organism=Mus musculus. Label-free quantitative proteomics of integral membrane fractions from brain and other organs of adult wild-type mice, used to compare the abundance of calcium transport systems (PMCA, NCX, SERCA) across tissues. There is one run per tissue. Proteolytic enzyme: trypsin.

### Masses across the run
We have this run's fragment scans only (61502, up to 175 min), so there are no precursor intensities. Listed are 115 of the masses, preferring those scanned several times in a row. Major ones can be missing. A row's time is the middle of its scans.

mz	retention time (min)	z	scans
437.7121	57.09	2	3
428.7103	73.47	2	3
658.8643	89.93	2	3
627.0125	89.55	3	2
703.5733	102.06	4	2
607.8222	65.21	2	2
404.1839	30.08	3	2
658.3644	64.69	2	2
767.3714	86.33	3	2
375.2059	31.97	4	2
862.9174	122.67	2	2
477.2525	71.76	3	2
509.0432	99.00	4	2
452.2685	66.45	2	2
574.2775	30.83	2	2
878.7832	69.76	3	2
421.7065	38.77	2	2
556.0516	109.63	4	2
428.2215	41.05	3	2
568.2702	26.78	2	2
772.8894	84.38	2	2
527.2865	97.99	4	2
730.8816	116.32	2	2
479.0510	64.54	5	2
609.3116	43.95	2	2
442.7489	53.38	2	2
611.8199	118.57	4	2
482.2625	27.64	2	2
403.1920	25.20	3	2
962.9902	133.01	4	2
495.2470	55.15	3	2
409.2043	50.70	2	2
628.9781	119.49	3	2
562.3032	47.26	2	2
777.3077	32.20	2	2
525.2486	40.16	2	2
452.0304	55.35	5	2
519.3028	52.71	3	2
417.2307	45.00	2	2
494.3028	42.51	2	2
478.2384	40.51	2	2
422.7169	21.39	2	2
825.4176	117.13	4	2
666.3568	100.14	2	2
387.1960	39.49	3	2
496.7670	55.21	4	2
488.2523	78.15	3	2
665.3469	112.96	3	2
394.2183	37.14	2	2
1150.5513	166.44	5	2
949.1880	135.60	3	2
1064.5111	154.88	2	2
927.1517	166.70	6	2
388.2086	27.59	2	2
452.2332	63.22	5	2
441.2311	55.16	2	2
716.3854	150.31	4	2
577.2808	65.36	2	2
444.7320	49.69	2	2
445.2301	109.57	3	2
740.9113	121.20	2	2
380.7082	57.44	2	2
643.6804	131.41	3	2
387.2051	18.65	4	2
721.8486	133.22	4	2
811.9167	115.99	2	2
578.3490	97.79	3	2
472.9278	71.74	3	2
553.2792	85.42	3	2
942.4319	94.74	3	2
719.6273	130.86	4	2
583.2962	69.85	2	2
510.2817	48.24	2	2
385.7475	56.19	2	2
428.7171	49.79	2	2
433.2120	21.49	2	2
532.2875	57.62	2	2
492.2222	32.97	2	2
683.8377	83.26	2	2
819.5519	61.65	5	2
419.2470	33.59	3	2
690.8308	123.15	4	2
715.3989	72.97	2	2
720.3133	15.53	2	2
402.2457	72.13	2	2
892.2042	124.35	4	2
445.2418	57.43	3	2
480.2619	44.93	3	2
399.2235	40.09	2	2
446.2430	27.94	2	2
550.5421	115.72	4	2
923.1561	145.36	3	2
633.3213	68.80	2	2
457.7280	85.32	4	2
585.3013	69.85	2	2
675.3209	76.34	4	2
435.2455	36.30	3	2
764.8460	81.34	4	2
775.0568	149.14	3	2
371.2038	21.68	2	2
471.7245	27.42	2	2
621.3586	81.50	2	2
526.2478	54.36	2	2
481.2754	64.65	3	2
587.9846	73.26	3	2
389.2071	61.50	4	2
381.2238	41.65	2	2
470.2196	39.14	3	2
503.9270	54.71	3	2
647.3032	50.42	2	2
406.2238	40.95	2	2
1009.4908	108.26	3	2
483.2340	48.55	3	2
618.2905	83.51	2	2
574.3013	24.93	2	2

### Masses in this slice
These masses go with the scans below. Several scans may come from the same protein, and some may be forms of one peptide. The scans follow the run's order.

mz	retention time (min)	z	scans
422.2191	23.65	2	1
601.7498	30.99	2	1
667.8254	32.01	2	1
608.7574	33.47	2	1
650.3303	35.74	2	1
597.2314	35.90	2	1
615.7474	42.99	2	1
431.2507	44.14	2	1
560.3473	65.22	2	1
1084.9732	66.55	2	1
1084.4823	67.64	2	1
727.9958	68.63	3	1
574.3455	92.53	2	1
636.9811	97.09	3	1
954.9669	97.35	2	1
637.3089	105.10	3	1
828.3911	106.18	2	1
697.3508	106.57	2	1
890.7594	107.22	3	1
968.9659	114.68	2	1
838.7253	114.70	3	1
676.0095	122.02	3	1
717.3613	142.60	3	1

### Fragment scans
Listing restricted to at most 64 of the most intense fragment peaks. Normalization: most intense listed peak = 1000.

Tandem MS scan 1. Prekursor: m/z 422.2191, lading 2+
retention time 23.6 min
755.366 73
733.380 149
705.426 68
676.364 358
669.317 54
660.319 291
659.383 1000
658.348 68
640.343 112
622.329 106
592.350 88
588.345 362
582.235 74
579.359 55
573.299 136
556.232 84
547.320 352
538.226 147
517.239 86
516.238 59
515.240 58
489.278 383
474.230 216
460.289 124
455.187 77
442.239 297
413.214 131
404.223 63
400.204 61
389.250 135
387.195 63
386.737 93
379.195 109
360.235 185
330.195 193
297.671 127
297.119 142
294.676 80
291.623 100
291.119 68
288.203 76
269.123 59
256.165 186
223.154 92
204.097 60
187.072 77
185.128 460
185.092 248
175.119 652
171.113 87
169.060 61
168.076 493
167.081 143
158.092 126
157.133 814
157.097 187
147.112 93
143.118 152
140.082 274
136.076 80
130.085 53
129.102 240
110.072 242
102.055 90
Ion assignments: no assignments
Plausible peptides: not identified

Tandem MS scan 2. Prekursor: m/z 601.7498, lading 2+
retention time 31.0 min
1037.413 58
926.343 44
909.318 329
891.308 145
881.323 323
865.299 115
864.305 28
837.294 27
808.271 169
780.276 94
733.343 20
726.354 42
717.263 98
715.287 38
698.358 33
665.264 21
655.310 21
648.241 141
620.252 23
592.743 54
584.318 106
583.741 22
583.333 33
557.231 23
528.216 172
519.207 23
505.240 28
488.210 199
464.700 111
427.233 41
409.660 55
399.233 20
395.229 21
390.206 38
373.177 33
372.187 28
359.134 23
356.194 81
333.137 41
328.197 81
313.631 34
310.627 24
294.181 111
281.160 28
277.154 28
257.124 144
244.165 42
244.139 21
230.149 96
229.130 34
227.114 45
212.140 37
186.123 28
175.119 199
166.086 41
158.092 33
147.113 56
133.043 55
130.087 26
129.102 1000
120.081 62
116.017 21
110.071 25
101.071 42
Ion assignments: 909.32: b7, 881.32: a7, 488.21: b4, 808.27: b6, 891.31: b7-H2O, 648.24: b5, 294.18: y2, 780.28: a6, 120.08: imm(F), 1037.41: b8, 133.04: imm(C(cam)), 592.74: parent-H2O 2+, 227.11: b2-NH3, 166.09: y1, 715.29: y5, 277.15: y2-NH3, 519.21: b8 2+, 395.23: y3, 244.14: b2
Plausible peptides:
1) SREDC(+57.02)C(+57.02)TKF, 99%

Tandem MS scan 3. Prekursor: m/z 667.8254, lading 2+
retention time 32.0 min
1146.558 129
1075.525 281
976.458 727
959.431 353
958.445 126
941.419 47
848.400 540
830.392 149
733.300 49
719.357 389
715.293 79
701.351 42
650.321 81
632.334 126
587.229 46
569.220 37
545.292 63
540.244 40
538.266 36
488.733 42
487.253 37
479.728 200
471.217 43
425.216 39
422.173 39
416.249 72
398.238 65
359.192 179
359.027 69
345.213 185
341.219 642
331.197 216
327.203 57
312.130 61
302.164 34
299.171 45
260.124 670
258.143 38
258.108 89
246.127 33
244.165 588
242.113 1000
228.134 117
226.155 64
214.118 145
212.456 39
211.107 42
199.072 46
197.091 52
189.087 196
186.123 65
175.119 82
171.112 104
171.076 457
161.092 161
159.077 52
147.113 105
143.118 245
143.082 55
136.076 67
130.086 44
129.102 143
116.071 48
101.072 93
Ion assignments: 242.11: b3-H2O, 976.46: y9, 260.12: b3, 244.17: y2, 848.40: y8, 171.08: b2-H2O, 719.36: y7, 959.43: y9-NH3, 1075.53: y10, 143.12: internal-AV-CO, 331.20: a4, 479.73: y9-H2O 2+, 189.09: b2, 345.21: y3, 359.19: b4, 161.09: a2, 830.39: y8-H2O, 129.10: y1-H2O, 1146.56: y11, 958.45: y9-H2O, 228.13: internal-VQ, 147.11: y1, 171.11: internal-AV, 101.07: imm(Q), 258.11: internal-QE, 416.25: y4, 398.24: y4-H2O, 226.16: y2-H2O, 545.29: y5, 327.20: y3-H2O, 159.08: internal-SA, 299.17: internal-AVQ, 130.09: y1-NH3, 701.35: y7-H2O, 488.73: y9 2+, 258.14: internal-SAV, 487.25: b5, 538.27: y10 2+
Plausible peptides:
1) TSAVQESSEATPK, 99%

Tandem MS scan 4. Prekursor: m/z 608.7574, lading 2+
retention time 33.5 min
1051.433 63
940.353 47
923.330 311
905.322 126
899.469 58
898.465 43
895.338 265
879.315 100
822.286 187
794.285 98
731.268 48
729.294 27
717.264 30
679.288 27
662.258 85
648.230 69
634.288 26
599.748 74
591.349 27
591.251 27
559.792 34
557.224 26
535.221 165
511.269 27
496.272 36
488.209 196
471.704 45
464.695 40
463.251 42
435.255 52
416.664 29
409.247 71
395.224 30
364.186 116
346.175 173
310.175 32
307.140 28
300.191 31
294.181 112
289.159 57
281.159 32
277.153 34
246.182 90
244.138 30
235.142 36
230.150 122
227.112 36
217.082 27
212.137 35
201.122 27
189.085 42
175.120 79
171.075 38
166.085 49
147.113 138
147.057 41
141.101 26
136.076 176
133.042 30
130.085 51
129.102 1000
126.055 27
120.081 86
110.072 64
Compared with scan 2, this peptide measures about 14.02 Da heavier. Recurring here: scan 2's b2, b4, y1, y2 and y3. Shifted by that mass: that scan's b5 to 662.26, b6 to 822.29, b7 to 923.33, b8 to 1051.43, y5 to 729.29.
Ion assignments: 923.33: b7, 895.34: a7, 488.21: b4, 822.29: b6, 905.32: b7-H2O, 294.18: y2, 794.29: a6, 120.08: imm(F), 662.26: b5, 599.75: parent-H2O 2+, 1051.43: b8, 166.09: y1, 227.11: b2-NH3, 277.15: y2-NH3, 395.22: y3, 133.04: imm(C(cam)), 244.14: b2, 729.29: y5
Plausible peptides:
1) SREDC(+71.04)C(+57.02)TKF, 90%

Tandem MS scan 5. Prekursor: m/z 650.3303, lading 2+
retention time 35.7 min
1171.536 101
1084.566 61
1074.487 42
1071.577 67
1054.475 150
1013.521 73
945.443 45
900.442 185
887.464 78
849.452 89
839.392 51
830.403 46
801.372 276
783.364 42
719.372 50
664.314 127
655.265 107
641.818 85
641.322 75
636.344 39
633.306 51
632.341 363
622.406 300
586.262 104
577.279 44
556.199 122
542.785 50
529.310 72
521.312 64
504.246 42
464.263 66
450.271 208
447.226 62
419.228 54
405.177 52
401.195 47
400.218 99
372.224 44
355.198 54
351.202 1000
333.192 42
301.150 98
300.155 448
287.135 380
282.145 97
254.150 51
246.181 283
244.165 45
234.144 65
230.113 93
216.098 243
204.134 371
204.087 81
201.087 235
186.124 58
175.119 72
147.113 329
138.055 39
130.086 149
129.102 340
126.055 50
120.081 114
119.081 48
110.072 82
Ion assignments: 287.14: b3, 129.10: y1-H2O, 147.11: y1, 246.18: y2, 801.37: y7, 216.10: b2, 900.44: y8, 1054.48: b10, 130.09: y1-NH3, 664.31: y6, 400.22: b4, 641.82: parent-NH3 2+, 110.07: imm(H), 641.32: parent-H2O 2+, 1013.52: y9, 1084.57: y10, 542.79: y10 2+, 372.22: a4, 577.28: y5, 783.36: y7-H2O, 636.34: b6
Plausible peptides:
1) TNALVHSESDVK, 99%

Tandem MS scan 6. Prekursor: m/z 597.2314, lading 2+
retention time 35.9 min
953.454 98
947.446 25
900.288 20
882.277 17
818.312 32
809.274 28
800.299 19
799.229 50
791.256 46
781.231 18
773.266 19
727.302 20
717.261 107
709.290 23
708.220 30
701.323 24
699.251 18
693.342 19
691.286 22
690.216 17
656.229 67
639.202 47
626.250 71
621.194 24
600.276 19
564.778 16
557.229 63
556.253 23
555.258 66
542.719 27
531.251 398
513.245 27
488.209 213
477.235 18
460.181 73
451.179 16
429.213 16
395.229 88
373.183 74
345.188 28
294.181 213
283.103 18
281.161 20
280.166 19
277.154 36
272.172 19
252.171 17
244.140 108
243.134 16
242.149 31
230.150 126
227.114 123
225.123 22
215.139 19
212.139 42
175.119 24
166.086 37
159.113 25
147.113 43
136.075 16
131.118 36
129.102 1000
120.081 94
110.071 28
Relative to scan 2, the neutral mass is about 9.04 Da lighter. Recurring here: scan 2's b2, b4, y1, y2 and y3. Moved by the same mass: scan 2's b5 to 639.20, b6 to 799.23, b7 to 900.29.
Ion assignments: 294.18: y2, 488.21: b4, 227.11: b2-NH3, 244.14: b2, 120.08: imm(F), 395.23: y3, 373.18: b3, 555.26: y4, 799.23: b6, 639.20: b5, 166.09: y1, 277.15: y2-NH3, 345.19: a3, 621.19: b5-H2O, 900.29: b7, 882.28: b7-H2O
Plausible peptides:
1) SREDC(+47.98)C(+57.02)TKF, 90%

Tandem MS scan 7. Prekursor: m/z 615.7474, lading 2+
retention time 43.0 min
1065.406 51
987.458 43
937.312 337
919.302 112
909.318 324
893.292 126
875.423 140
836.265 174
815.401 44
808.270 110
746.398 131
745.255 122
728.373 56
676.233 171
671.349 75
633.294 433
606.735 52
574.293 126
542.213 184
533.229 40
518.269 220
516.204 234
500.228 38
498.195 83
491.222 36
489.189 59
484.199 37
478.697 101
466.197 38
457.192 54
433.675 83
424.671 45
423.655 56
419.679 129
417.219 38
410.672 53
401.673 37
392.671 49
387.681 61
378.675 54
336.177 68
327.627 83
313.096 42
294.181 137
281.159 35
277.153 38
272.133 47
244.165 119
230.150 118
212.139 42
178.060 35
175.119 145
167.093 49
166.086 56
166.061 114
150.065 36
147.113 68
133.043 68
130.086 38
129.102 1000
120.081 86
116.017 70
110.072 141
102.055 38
Compared with scan 2, the neutral mass is about 28.00 Da heavier. The peaks in common include scan 2's y1 and y2. Shifted by that mass: that scan's b2 to 272.13, b4 to 516.20, b5 to 676.23, b6 to 836.27, b7 to 937.31.
Ion assignments: 937.31: b7, 909.32: a7, 516.20: b4, 836.27: b6, 676.23: b5, 294.18: y2, 919.30: b7-H2O, 808.27: a6, 120.08: imm(F), 498.20: b4-H2O, 133.04: imm(C(cam)), 166.09: y1, 606.74: parent-H2O 2+, 1065.41: b8, 272.13: b2, 102.06: imm(E), 277.15: y2-NH3
Plausible peptides:
1) (+27.99)-SREDC(+57.02)C(+57.02)TKF, 70%
2) S(+27.99)REDC(+57.02)C(+57.02)TKF, 15%
3) something unlisted, 15%
Same sequence; the site is what is uncertain.

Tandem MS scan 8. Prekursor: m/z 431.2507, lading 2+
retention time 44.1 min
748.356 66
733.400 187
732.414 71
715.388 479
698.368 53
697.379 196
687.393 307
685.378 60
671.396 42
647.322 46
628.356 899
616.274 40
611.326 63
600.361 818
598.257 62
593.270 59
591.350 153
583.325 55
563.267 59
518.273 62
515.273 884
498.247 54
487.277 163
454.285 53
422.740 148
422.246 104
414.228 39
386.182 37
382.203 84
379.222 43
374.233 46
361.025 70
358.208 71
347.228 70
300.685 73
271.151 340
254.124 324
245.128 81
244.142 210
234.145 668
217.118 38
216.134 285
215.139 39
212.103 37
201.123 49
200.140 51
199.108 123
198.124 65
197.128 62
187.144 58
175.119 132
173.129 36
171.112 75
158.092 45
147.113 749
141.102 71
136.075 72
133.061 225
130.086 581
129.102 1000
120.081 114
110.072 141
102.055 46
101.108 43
Ion assignments: 129.10: y1-H2O, 628.36: b5, 515.27: b4, 600.36: a5, 147.11: y1, 234.15: y2, 130.09: y1-NH3, 715.39: b6, 271.15: b2, 254.12: b2-NH3, 687.39: a6, 216.13: y2-H2O, 697.38: b6-H2O, 487.28: a4, 591.35: y5, 422.74: parent-NH3 2+, 120.08: imm(F), 422.25: parent-H2O 2+, 245.13: internal-PF, 347.23: y3, 611.33: b5-NH3, 498.25: b4-NH3, 698.37: b6-NH3, 201.12: internal-LS, 374.23: y6 2+, 101.11: imm(K), 217.12: y2-NH3, 173.13: internal-LS-CO
Plausible peptides:
1) NRPFLSK, 98%

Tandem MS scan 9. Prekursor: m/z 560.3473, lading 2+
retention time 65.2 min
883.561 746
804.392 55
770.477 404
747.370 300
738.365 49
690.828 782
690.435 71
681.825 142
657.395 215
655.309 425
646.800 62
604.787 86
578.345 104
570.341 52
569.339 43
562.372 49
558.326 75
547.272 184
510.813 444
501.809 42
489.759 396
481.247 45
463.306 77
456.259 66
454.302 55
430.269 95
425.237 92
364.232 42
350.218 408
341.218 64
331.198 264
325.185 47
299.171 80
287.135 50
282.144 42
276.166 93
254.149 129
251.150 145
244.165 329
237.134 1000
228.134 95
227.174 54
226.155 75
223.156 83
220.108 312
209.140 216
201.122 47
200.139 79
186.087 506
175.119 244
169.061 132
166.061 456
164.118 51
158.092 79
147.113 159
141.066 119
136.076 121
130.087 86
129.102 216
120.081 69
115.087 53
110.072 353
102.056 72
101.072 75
Ion assignments: 237.13: b2, 883.56: y8, 510.81: y9 2+, 350.22: b3, 770.48: y7, 110.07: imm(H), 244.17: y2, 331.20: y3, 129.10: y1-H2O, 209.14: a2, 657.40: y6, 147.11: y1, 251.15: internal-HL, 228.13: internal-VQ, 430.27: y4, 130.09: y1-NH3, 223.16: internal-HL-CO, 200.14: internal-VQ-CO, 463.31: b4, 558.33: y5, 226.16: y2-H2O, 101.07: imm(Q), 690.44: b6, 341.22: internal-IVQ, 454.30: internal-LIVQ, 227.17: internal-LI, 562.37: b5, 501.81: y9-H2O 2+, 364.23: internal-HLI
Plausible peptides:
1) VHLIVQVSPK, 99%

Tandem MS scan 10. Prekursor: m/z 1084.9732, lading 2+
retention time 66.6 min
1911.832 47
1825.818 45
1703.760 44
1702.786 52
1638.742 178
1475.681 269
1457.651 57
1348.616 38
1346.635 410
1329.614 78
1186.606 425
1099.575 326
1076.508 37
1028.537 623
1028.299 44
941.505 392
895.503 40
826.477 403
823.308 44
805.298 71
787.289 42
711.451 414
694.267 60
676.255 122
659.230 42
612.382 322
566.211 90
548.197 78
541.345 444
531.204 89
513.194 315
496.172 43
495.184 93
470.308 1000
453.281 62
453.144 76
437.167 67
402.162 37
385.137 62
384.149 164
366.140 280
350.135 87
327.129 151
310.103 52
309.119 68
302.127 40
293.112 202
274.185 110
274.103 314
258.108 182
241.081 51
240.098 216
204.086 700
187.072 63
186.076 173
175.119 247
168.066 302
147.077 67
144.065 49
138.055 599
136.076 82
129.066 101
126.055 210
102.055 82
Ion assignments: 470.31: y4, 1028.54: y10, 541.35: y5, 1186.61: y12, 711.45: y7, 1346.64: y13, 826.48: y8, 941.51: y9, 1099.58: y11, 612.38: y6, 513.19: b5-H2O, 274.10: internal-SGE, 1475.68: y14, 175.12: y1, 240.10: b2-H2O, 293.11: internal-EY, 258.11: b2, 1638.74: y15, 384.15: b4-H2O, 327.13: b3-H2O, 676.26: b6-H2O, 274.19: y2, 531.20: b5, 350.14: internal-GEY, 136.08: imm(Y), 102.06: a1, 1329.61: y13-NH3, 453.14: internal-YEC(+57.02), 805.30: b7-H2O, 437.17: internal-SGEY, 187.07: internal-GE, 453.28: y4-NH3, 385.14: b4-NH3, 694.27: b6, 241.08: b2-NH3, 1911.83: y18, 823.31: b7, 402.16: b4
Plausible peptides:
1) EQSGEYEC(+57.02)SASN(+0.98)DVAAPVVR, 99%

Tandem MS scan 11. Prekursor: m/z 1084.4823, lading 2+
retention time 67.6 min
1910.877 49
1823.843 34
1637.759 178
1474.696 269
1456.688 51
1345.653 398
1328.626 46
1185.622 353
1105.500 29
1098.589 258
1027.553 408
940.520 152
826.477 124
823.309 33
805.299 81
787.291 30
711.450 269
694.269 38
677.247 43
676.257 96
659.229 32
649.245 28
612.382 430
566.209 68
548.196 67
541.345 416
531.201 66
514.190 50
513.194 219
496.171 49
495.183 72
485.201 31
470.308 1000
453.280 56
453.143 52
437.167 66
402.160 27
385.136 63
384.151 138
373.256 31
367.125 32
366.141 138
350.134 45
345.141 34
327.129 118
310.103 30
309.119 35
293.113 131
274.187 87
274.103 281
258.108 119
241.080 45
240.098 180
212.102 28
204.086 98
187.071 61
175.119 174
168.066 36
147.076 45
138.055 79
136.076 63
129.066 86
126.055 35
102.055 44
Against scan 10, this peptide measures about 0.98 Da lighter. The peaks in common include that scan's b7, y1, y2, y4, y5, y6, y7 and y8. Moved by the same mass: scan 10's y9 to 940.52, y10 to 1027.55, y11 to 1098.59, y12 to 1185.62, y13 to 1345.65.
Ion assignments: 470.31: y4, 612.38: y6, 541.35: y5, 1027.55: y10, 1345.65: y13, 1185.62: y12, 274.10: internal-SGE, 1474.70: y14, 711.45: y7, 1098.59: y11, 513.19: b5-H2O, 240.10: b2-H2O, 1637.76: y15, 175.12: y1, 940.52: y9, 384.15: b4-H2O, 293.11: internal-EY, 826.48: y8, 258.11: b2, 327.13: b3-H2O, 676.26: b6-H2O, 274.19: y2, 805.30: b7-H2O, 437.17: internal-SGEY, 531.20: b5, 136.08: imm(Y), 385.14: b4-NH3, 187.07: internal-GE, 453.28: y4-NH3, 453.14: internal-YEC(+57.02), 1456.69: y14-H2O, 1328.63: y13-NH3, 241.08: b2-NH3, 350.13: internal-GEY, 102.06: a1, 677.25: b6-NH3, 694.27: b6, 345.14: b3, 823.31: b7, 373.26: y3, 402.16: b4
Plausible peptides:
1) EQSGEYEC(+57.02)SASNDVAAPVVR, 99%

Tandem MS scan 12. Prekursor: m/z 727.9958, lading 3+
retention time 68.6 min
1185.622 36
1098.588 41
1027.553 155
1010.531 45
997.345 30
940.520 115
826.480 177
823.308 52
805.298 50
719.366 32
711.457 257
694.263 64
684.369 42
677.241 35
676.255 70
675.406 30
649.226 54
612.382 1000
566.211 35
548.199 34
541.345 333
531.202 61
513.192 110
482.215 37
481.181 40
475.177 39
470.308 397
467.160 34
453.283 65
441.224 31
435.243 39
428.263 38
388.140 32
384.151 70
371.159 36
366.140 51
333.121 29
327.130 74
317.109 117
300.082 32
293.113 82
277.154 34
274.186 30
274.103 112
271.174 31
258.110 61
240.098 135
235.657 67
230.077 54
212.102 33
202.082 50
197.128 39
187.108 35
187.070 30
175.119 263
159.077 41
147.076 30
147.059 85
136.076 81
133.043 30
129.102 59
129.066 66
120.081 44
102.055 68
Relative to scan 11, the neutral mass is about 14.02 Da heavier. The peaks in common include that scan's y5, y6, y7, y8, y9, y10, y11 and y12.
Ion assignments: 612.38: y6, 470.31: y4, 541.35: y5, 175.12: y1, 711.46: y7, 826.48: y8, 1027.55: y10, 240.10: b2-H2O, 317.11: internal-SND, 940.52: y9, 274.10: internal-SGE, 513.19: b5-H2O, 293.11: internal-EY, 136.08: imm(Y), 327.13: b3-H2O, 384.15: b4-H2O, 676.26: b6-H2O, 102.06: a1, 235.66: y4 2+, 453.28: y4-NH3, 694.26: b6, 531.20: b5, 258.11: b2, 230.08: internal-ND, 202.08: internal-SN, 1010.53: y10-NH3, 1098.59: y11, 159.08: internal-SA, 197.13: internal-PV, 1185.62: y12, 677.24: b6-NH3, 467.16: internal-YE(+14.02)C(+57.02), 271.17: y5 2+, 997.35: b8, 187.07: internal-GE, 133.04: imm(C(cam)), 274.19: y2
Plausible peptides:
1) EQSGEYE(+14.02)C(+57.02)SASNDVAAPVVR, 80%
2) something unlisted, 20%

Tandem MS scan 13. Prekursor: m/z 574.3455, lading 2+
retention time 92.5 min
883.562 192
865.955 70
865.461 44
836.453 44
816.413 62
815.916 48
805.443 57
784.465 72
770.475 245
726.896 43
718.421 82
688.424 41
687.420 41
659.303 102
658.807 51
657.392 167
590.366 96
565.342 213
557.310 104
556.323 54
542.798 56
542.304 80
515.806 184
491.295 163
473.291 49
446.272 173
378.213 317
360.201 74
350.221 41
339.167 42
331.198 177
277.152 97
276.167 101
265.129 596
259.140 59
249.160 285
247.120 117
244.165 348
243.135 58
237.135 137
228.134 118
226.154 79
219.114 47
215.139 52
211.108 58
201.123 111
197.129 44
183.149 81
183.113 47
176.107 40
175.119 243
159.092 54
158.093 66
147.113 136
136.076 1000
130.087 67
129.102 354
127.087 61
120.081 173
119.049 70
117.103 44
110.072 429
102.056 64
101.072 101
Relative to scan 9, this peptide measures about 28.00 Da heavier. Shared peaks include that scan's y1, y2, y3, y6, y7 and y8. Shifted by that mass: that scan's b2 to 265.13, b3 to 378.21, b4 to 491.30, b5 to 590.37, b6 to 718.42.
Ion assignments: 265.13: b2, 110.07: imm(H), 129.10: y1-H2O, 244.17: y2, 378.21: b3, 770.48: y7, 565.34: parent-H2O 2+, 883.56: y8, 331.20: y3, 657.39: y6, 491.30: b4, 237.14: a2, 147.11: y1, 228.13: internal-VQ, 247.12: b2-H2O, 101.07: imm(Q), 590.37: b5, 718.42: b6, 226.15: y2-H2O, 360.20: b3-H2O, 130.09: y1-NH3, 473.29: b4-H2O, 350.22: a3
Plausible peptides:
1) (+27.99)-VHLIVQVSPK, 85%
2) something unlisted, 15%

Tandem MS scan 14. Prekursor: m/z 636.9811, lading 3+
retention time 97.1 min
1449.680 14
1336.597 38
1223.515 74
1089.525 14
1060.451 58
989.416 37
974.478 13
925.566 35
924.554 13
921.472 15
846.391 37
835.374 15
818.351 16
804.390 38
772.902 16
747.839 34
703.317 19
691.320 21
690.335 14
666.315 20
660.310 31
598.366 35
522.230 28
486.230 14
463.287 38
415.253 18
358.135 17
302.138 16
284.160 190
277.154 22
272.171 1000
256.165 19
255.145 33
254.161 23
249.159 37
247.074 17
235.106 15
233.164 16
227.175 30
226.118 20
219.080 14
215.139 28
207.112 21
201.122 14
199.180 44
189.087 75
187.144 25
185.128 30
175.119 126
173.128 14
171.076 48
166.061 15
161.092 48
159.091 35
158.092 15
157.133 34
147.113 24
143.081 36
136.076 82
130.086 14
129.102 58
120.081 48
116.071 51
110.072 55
Ion assignments: 272.17: y2, 284.16: b3-H2O, 175.12: y1, 136.08: imm(Y), 189.09: b2, 171.08: b2-H2O, 161.09: a2, 199.18: internal-IL-CO, 804.39: y13 2+, 846.39: y6, 249.16: internal-LY-CO, 159.09: imm(W), 747.84: y12 2+, 255.15: y2-NH3, 660.31: y5, 227.18: internal-IL, 215.14: internal-TI, 187.14: internal-TI-CO, 254.16: y2-H2O, 277.15: internal-LY, 207.11: internal-YA-CO, 666.32: y11 2+, 415.25: b4, 358.14: internal-AGND, 235.11: internal-YA, 158.09: y1-NH3, 1089.53: y8, 974.48: y7
Plausible peptides:
1) STILYAGNDKWC(+57.02)LDPR, 99%

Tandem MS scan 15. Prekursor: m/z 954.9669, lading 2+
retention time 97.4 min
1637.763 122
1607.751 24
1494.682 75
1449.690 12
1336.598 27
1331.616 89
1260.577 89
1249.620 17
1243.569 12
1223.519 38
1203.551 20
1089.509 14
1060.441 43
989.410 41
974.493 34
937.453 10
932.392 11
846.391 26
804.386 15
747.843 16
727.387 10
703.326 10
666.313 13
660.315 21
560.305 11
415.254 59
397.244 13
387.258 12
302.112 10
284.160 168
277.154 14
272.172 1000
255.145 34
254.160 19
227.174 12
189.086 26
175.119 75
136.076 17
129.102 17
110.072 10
The same neutral mass as scan 14, in a different charge state and at about the same time. The peaks in common include that scan's y2, y5, y6, y7, y8, y11 2+, y12 2+ and y13 2+.
Ion assignments: 272.17: y2, 284.16: b3-H2O, 1637.76: b14, 1260.58: y10, 1331.62: y11, 1494.68: y12, 175.12: y1, 415.25: b4, 974.49: y7, 255.15: y2-NH3, 189.09: b2, 846.39: y6, 1607.75: y13, 660.32: y5, 1203.55: y9, 254.16: y2-H2O, 136.08: imm(Y), 1249.62: b11, 747.84: y12 2+, 804.39: y13 2+, 1089.51: y8, 277.15: internal-LY, 666.31: y11 2+, 397.24: b4-H2O, 227.17: internal-IL, 387.26: a4, 560.31: b5-H2O
Plausible peptides:
1) STILYAGNDKWC(+57.02)LDPR, 99%

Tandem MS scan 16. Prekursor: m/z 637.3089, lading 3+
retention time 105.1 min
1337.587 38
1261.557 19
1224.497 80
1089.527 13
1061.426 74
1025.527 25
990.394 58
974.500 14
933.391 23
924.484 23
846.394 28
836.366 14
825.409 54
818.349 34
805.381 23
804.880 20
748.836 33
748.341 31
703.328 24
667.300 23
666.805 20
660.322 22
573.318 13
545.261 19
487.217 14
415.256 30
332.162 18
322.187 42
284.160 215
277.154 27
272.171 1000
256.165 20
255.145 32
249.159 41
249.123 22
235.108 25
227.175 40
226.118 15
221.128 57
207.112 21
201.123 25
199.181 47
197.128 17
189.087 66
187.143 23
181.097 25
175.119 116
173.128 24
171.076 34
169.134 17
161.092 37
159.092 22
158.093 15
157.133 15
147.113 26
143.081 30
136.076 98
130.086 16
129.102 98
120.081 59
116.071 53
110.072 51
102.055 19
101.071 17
Against scan 14, this peptide measures about 0.98 Da heavier. The peaks in common include that scan's b2, b4, y1, y2, y5, y6 and y8. Shifted by that mass, divided by the ion's charge: that scan's y11 2+ to 666.81, y12 2+ to 748.34, y13 2+ to 804.88.
Ion assignments: 272.17: y2, 284.16: b3-H2O, 175.12: y1, 136.08: imm(Y), 189.09: b2, 199.18: internal-IL-CO, 249.16: internal-LY-CO, 227.18: internal-IL, 161.09: a2, 171.08: b2-H2O, 748.84: y12 2+ iso1, 255.15: y2-NH3, 748.34: y12 2+, 415.26: b4, 846.39: y6, 277.15: internal-LY, 235.11: internal-YA, 805.38: y13 2+ iso1, 667.30: y11 2+ iso1, 159.09: imm(W), 660.32: y5, 207.11: internal-YA-CO, 804.88: y13 2+, 666.81: y11 2+, 1261.56: y10, 545.26: y8 2+, 158.09: y1-NH3, 974.50: y7, 1089.53: y8
Plausible peptides:
1) STILYAGN(+0.98)DKWC(+57.02)LDPR, 95%

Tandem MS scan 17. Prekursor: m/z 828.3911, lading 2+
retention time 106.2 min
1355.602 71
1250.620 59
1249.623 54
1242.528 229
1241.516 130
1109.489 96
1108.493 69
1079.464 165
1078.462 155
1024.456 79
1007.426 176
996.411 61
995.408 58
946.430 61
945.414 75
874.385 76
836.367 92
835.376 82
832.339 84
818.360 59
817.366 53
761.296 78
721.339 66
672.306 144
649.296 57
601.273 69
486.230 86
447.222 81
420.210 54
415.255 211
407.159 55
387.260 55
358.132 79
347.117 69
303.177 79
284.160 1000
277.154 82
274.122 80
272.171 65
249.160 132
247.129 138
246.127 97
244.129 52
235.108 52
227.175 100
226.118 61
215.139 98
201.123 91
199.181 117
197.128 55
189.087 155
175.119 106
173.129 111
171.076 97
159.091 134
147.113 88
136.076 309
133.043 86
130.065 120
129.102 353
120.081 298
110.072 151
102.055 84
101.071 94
Against scan 15, the neutral mass is about 253.15 Da lighter. The peaks in common include scan 15's b2, b4 and b11. Shifted by that mass: scan 15's y5 to 407.16 (y3 here), y7 to 721.34 (y5 here), y8 to 836.37 (y6 here), y10 to 1007.43 (y8 here), y11 to 1078.46 (y9 here).
Ion assignments: 284.16: b3-H2O, 136.08: imm(Y), 415.26: b4, 1007.43: y8, 1079.46: y9 iso1, 189.09: b2, 1078.46: y9, 247.13: y2, 159.09: imm(W), 1241.52: y10, 171.08: b2-H2O, 836.37: y6, 133.04: imm(C(cam)), 721.34: y5, 1250.62: b11 iso1, 407.16: y3, 387.26: a4, 1249.62: b11
Plausible peptides:
1) STILYAGNDKWC(+57.02)LD, 99%

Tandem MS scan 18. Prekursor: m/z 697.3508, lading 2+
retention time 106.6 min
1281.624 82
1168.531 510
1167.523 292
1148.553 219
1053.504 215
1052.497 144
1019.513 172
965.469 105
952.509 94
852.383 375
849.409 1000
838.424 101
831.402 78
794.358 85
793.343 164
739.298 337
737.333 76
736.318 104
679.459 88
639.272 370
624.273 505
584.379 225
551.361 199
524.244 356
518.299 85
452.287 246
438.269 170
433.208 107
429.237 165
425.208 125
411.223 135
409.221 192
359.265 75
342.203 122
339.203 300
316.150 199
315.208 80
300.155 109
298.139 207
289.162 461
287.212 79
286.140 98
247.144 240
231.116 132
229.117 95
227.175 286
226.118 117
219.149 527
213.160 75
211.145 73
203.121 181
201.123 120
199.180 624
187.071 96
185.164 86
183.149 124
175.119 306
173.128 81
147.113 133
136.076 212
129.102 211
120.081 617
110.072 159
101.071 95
Ion assignments: 199.18: a2, 624.27: y5, 289.16: y2, 852.38: y7, 739.30: y6, 175.12: y1, 1167.52: y10, 227.18: b2, 136.08: imm(Y), 298.14: internal-LDS-H2O, 316.15: internal-LDS, 429.24: b4, 1052.50: y9, 411.22: b4-H2O, 342.20: b3, 965.47: y8, 286.14: internal-LDG
Plausible peptides:
1) ILDSLLDGYDNR, 99%

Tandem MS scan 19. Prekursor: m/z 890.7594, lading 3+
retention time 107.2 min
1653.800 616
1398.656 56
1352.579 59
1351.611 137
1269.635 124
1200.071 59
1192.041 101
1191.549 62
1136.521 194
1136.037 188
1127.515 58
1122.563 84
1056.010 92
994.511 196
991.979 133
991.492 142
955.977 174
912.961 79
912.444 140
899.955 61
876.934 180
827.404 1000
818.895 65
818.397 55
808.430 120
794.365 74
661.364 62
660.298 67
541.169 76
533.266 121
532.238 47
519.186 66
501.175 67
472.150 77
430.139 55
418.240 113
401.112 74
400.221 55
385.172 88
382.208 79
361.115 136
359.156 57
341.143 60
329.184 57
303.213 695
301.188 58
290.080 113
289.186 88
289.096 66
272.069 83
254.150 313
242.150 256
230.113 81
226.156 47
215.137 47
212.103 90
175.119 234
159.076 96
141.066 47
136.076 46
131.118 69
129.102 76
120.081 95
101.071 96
Ion assignments: 827.40: y13 2+, 303.21: y2, 1653.80: y13, 254.15: b3-H2O, 242.15: internal-LQ, 175.12: y1, 994.51: y7, 1136.04: y19 2+, 876.93: y14 2+, 955.98: y16 2+, 991.49: y17 2+, 912.44: y15 2+, 361.12: internal-C(+57.02)EA, 1269.64: y9, 533.27: y4, 808.43: y6, 290.08: internal-C(+57.02)E, 418.24: y3, 1192.04: y20-NH3 2+ iso1, 101.07: imm(Q), 159.08: b2, 120.08: imm(F), 1056.01: y18 2+, 212.10: internal-ASA-H2O, 385.17: internal-PSAE, 1122.56: y8, 272.07: internal-C(+57.02)E-H2O, 230.11: internal-ASA, 382.21: b4-H2O, 660.30: internal-PSAEFQ, 289.10: internal-QC(+57.02), 818.90: y13-NH3 2+, 661.36: y5, 1191.55: y20-NH3 2+, 1200.07: y20 2+, 1127.52: y19-NH3 2+, 329.18: internal-ASAV, 359.16: internal-KDD, 818.40: y13-H2O 2+, 400.22: b4, 141.07: b2-H2O, 215.14: internal-TL, 532.24: internal-PSAEF
Plausible peptides:
1) GTLQC(+57.02)EASAVPSAEFQWFKDDKR, 99%

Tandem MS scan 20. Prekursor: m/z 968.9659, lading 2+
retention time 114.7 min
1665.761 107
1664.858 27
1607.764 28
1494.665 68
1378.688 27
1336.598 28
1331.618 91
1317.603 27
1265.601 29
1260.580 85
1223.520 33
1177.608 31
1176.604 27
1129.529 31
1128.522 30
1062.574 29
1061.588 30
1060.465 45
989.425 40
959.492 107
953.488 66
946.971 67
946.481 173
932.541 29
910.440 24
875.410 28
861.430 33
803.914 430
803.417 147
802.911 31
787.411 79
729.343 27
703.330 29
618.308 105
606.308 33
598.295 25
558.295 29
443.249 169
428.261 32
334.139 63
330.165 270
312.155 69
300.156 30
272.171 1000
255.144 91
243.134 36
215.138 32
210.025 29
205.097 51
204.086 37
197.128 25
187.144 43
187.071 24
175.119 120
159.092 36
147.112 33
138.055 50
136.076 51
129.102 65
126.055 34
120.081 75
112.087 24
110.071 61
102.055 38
Ion assignments: 272.17: y2, 330.17: b3, 443.25: b4, 175.12: y1, 1665.76: b14, 1331.62: y11, 255.14: y2-NH3, 1260.58: y10, 312.16: b3-H2O, 136.08: imm(Y), 187.14: internal-TI-CO, 159.09: imm(W), 606.31: b5, 215.14: internal-TI, 1607.76: y13, 197.13: internal-TI-H2O, 112.09: imm(R-NH3)
Plausible peptides:
1) (+27.99)-STILYAGNDKWC(+57.02)LDPR, 35%
2) something unlisted, 65%

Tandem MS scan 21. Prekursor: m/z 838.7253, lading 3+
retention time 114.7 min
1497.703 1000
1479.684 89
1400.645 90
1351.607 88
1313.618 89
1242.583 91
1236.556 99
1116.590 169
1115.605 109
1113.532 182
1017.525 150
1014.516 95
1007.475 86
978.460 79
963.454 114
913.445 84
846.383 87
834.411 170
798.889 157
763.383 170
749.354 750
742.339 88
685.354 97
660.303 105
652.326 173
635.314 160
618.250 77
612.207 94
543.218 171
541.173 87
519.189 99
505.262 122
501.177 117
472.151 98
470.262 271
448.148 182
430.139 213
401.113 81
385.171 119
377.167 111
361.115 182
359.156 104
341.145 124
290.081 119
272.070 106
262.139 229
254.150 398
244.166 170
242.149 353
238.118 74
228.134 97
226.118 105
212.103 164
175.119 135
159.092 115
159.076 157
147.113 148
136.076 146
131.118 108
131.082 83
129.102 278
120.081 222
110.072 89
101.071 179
Relative to scan 19, the neutral mass is about 156.10 Da lighter. Recurring here: scan 19's b2. Moved by the same mass: that scan's y2 to 147.11 (y1 here), y3 to 262.14 (y2 here), y4 to 377.17 (y3 here), y5 to 505.26 (y4 here), y6 to 652.33 (y5 here).
Ion assignments: 1497.70: y12, 749.35: y12 2+, 254.15: b3-H2O, 242.15: internal-LQ, 129.10: y1-H2O, 262.14: y2, 120.08: imm(F), 448.15: internal-C(+57.02)EAS, 1113.53: y8, 361.12: internal-C(+57.02)EA, 101.07: imm(Q), 652.33: y5, 543.22: b5-NH3, 244.17: a3, 834.41: y14 2+, 798.89: y13 2+, 159.08: b2, 147.11: y1, 505.26: y4, 290.08: internal-C(+57.02)E, 385.17: internal-PSAE, 159.09: imm(W), 377.17: y3, 272.07: internal-C(+57.02)E-H2O, 660.30: internal-PSAEFQ, 359.16: y3-H2O, 1242.58: y9, 1400.65: y11, 1313.62: y10, 1479.68: y12-H2O, 913.45: y16 2+, 131.08: a2
Plausible peptides:
1) GTLQC(+57.02)EASAVPSAEFQWFKDDK, 99%

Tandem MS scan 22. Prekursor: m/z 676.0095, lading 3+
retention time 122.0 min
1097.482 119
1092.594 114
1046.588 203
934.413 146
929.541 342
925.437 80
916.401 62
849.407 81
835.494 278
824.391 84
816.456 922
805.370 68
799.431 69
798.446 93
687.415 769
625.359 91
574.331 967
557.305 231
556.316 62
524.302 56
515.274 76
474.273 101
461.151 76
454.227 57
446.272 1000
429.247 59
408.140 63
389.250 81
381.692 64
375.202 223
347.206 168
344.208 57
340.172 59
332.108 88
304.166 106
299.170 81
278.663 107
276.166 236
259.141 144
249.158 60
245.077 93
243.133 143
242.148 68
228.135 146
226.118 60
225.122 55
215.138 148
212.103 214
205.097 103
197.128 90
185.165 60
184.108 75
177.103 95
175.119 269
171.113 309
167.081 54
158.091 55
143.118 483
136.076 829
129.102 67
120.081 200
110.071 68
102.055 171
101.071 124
Ion assignments: 446.27: y4, 574.33: y5, 816.46: y7, 136.08: imm(Y), 687.42: y6, 143.12: a2, 929.54: y8, 171.11: b2, 175.12: y1, 276.17: y2, 557.31: y5-NH3, 375.20: b4, 120.08: imm(F), 102.06: imm(E), 347.21: a4, 215.14: internal-IT, 228.14: b3, 934.41: b9, 259.14: y2-NH3, 243.13: internal-LE, 101.07: imm(Q), 1097.48: b10, 278.66: y5-H2O 2+, 304.17: internal-VGF, 205.10: internal-GF, 474.27: b5, 177.10: internal-GF-CO, 245.08: internal-ED, 798.45: y7-H2O, 197.13: internal-IT-H2O, 332.11: internal-SED, 389.25: y3, 299.17: internal-IQG, 461.15: internal-SEDE, 799.43: y7-NH3, 805.37: b8, 242.15: internal-IQ, 408.14: internal-DEY, 556.32: y5-H2O, 916.40: b9-H2O, 429.25: y4-NH3, 344.21: y6 2+, 225.12: internal-LE-H2O, 158.09: y1-NH3
Plausible peptides:
1) AVGFVSEDEYLEIQGITR, 99%

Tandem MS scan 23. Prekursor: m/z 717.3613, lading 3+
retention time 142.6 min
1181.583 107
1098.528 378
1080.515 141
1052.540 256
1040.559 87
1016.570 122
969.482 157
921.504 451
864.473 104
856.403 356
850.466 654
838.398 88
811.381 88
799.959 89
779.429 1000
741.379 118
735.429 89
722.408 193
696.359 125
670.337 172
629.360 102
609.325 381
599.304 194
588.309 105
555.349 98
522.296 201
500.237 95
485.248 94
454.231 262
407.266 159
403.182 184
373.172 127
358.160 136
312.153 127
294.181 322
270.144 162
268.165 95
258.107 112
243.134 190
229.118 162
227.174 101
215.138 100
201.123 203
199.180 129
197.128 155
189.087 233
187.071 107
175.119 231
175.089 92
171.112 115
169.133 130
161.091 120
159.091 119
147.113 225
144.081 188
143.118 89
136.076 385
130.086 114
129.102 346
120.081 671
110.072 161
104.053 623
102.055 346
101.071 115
Ion assignments: 779.43: y7, 120.08: imm(F), 850.47: y8, 104.05: imm(M), 921.50: y9, 609.33: y5, 1098.53: b11, 856.40: b9, 102.06: imm(E), 129.10: y1-H2O, 294.18: y2, 454.23: internal-PVAAD, 1052.54: y10, 189.09: b2, 147.11: y1, 201.12: internal-LS, 522.30: y4, 599.30: b6, 722.41: y6, 243.13: internal-LE, 403.18: b4, 670.34: b7, 270.14: b3-H2O, 229.12: internal-DL, 407.27: y3, 969.48: b10, 197.13: internal-PV, 1080.52: b11-H2O, 358.16: internal-DLE, 169.13: internal-PV-CO, 312.15: internal-VDP, 373.17: internal-GLSD, 161.09: a2, 741.38: b8, 171.11: internal-VA, 130.09: y1-NH3, 258.11: internal-AAD, 1181.58: y11, 187.07: internal-AD, 215.14: internal-LE-CO, 500.24: b5, 268.17: internal-PVA, 143.12: internal-VA-CO, 838.40: b9-H2O
Plausible peptides:
1) TSVDPVAADLEMAAGLSDIFK, 99%

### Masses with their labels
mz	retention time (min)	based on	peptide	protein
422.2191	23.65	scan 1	unassigned	-
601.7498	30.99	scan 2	SREDC(+57.02)C(+57.02)TKF	Gpm6b
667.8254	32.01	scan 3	TSAVQESSEATPK	Gabra4
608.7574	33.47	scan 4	SREDC(+71.04)C(+57.02)TKF	Gpm6b
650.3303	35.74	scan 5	TNALVHSESDVK	Gabra4
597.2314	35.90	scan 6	SREDC(+47.98)C(+57.02)TKF	Gpm6b
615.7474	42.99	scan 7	(+27.99)-SREDC(+57.02)C(+57.02)TKF (site uncertain)	Gpm6b
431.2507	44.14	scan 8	NRPFLSK	Ntm
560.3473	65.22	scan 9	VHLIVQVSPK	Ntm
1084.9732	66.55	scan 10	EQSGEYEC(+57.02)SASN(+0.98)DVAAPVVR	Ntm
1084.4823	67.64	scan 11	EQSGEYEC(+57.02)SASNDVAAPVVR	Ntm
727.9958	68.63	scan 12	EQSGEYE(+14.02)C(+57.02)SASNDVAAPVVR (uncertain)	Ntm, if the peptide is right
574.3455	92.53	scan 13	(+27.99)-VHLIVQVSPK	Ntm
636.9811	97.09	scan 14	STILYAGNDKWC(+57.02)LDPR	Ntm
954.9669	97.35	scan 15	STILYAGNDKWC(+57.02)LDPR	Ntm
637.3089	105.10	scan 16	STILYAGN(+0.98)DKWC(+57.02)LDPR	Ntm
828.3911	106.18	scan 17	STILYAGNDKWC(+57.02)LD	Ntm
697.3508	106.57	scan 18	ILDSLLDGYDNR	Gabra4
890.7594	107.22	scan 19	GTLQC(+57.02)EASAVPSAEFQWFKDDKR	Ntm
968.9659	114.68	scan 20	(+27.99)-STILYAGNDKWC(+57.02)LDPR (only a guess)	Ntm, if the peptide is right
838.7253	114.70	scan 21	GTLQC(+57.02)EASAVPSAEFQWFKDDK	Ntm
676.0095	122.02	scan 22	AVGFVSEDEYLEIQGITR	Ntm
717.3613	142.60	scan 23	TSVDPVAADLEMAAGLSDIFK	Ccdc127

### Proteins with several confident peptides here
- Scans 3, 5 and 18: 3 peptides of Gamma-aminobutyric acid receptor subunit alpha-4 (Gabra4, Q9D6F4). These scans cover residues 51-62, 390-401 and 413-425 of its 552 residues.
- Scans 8, 9, 10, 11, 13, 14, 15, 16, 17, 19, 21 and 22: 8 peptides of Neurotrimin (Ntm, Q99PJ0). These scans cover residues 72-87, 128-137, 176-213, 239-261 and 273-279 of its 344 residues. Scans 12 and 20 may belong here too.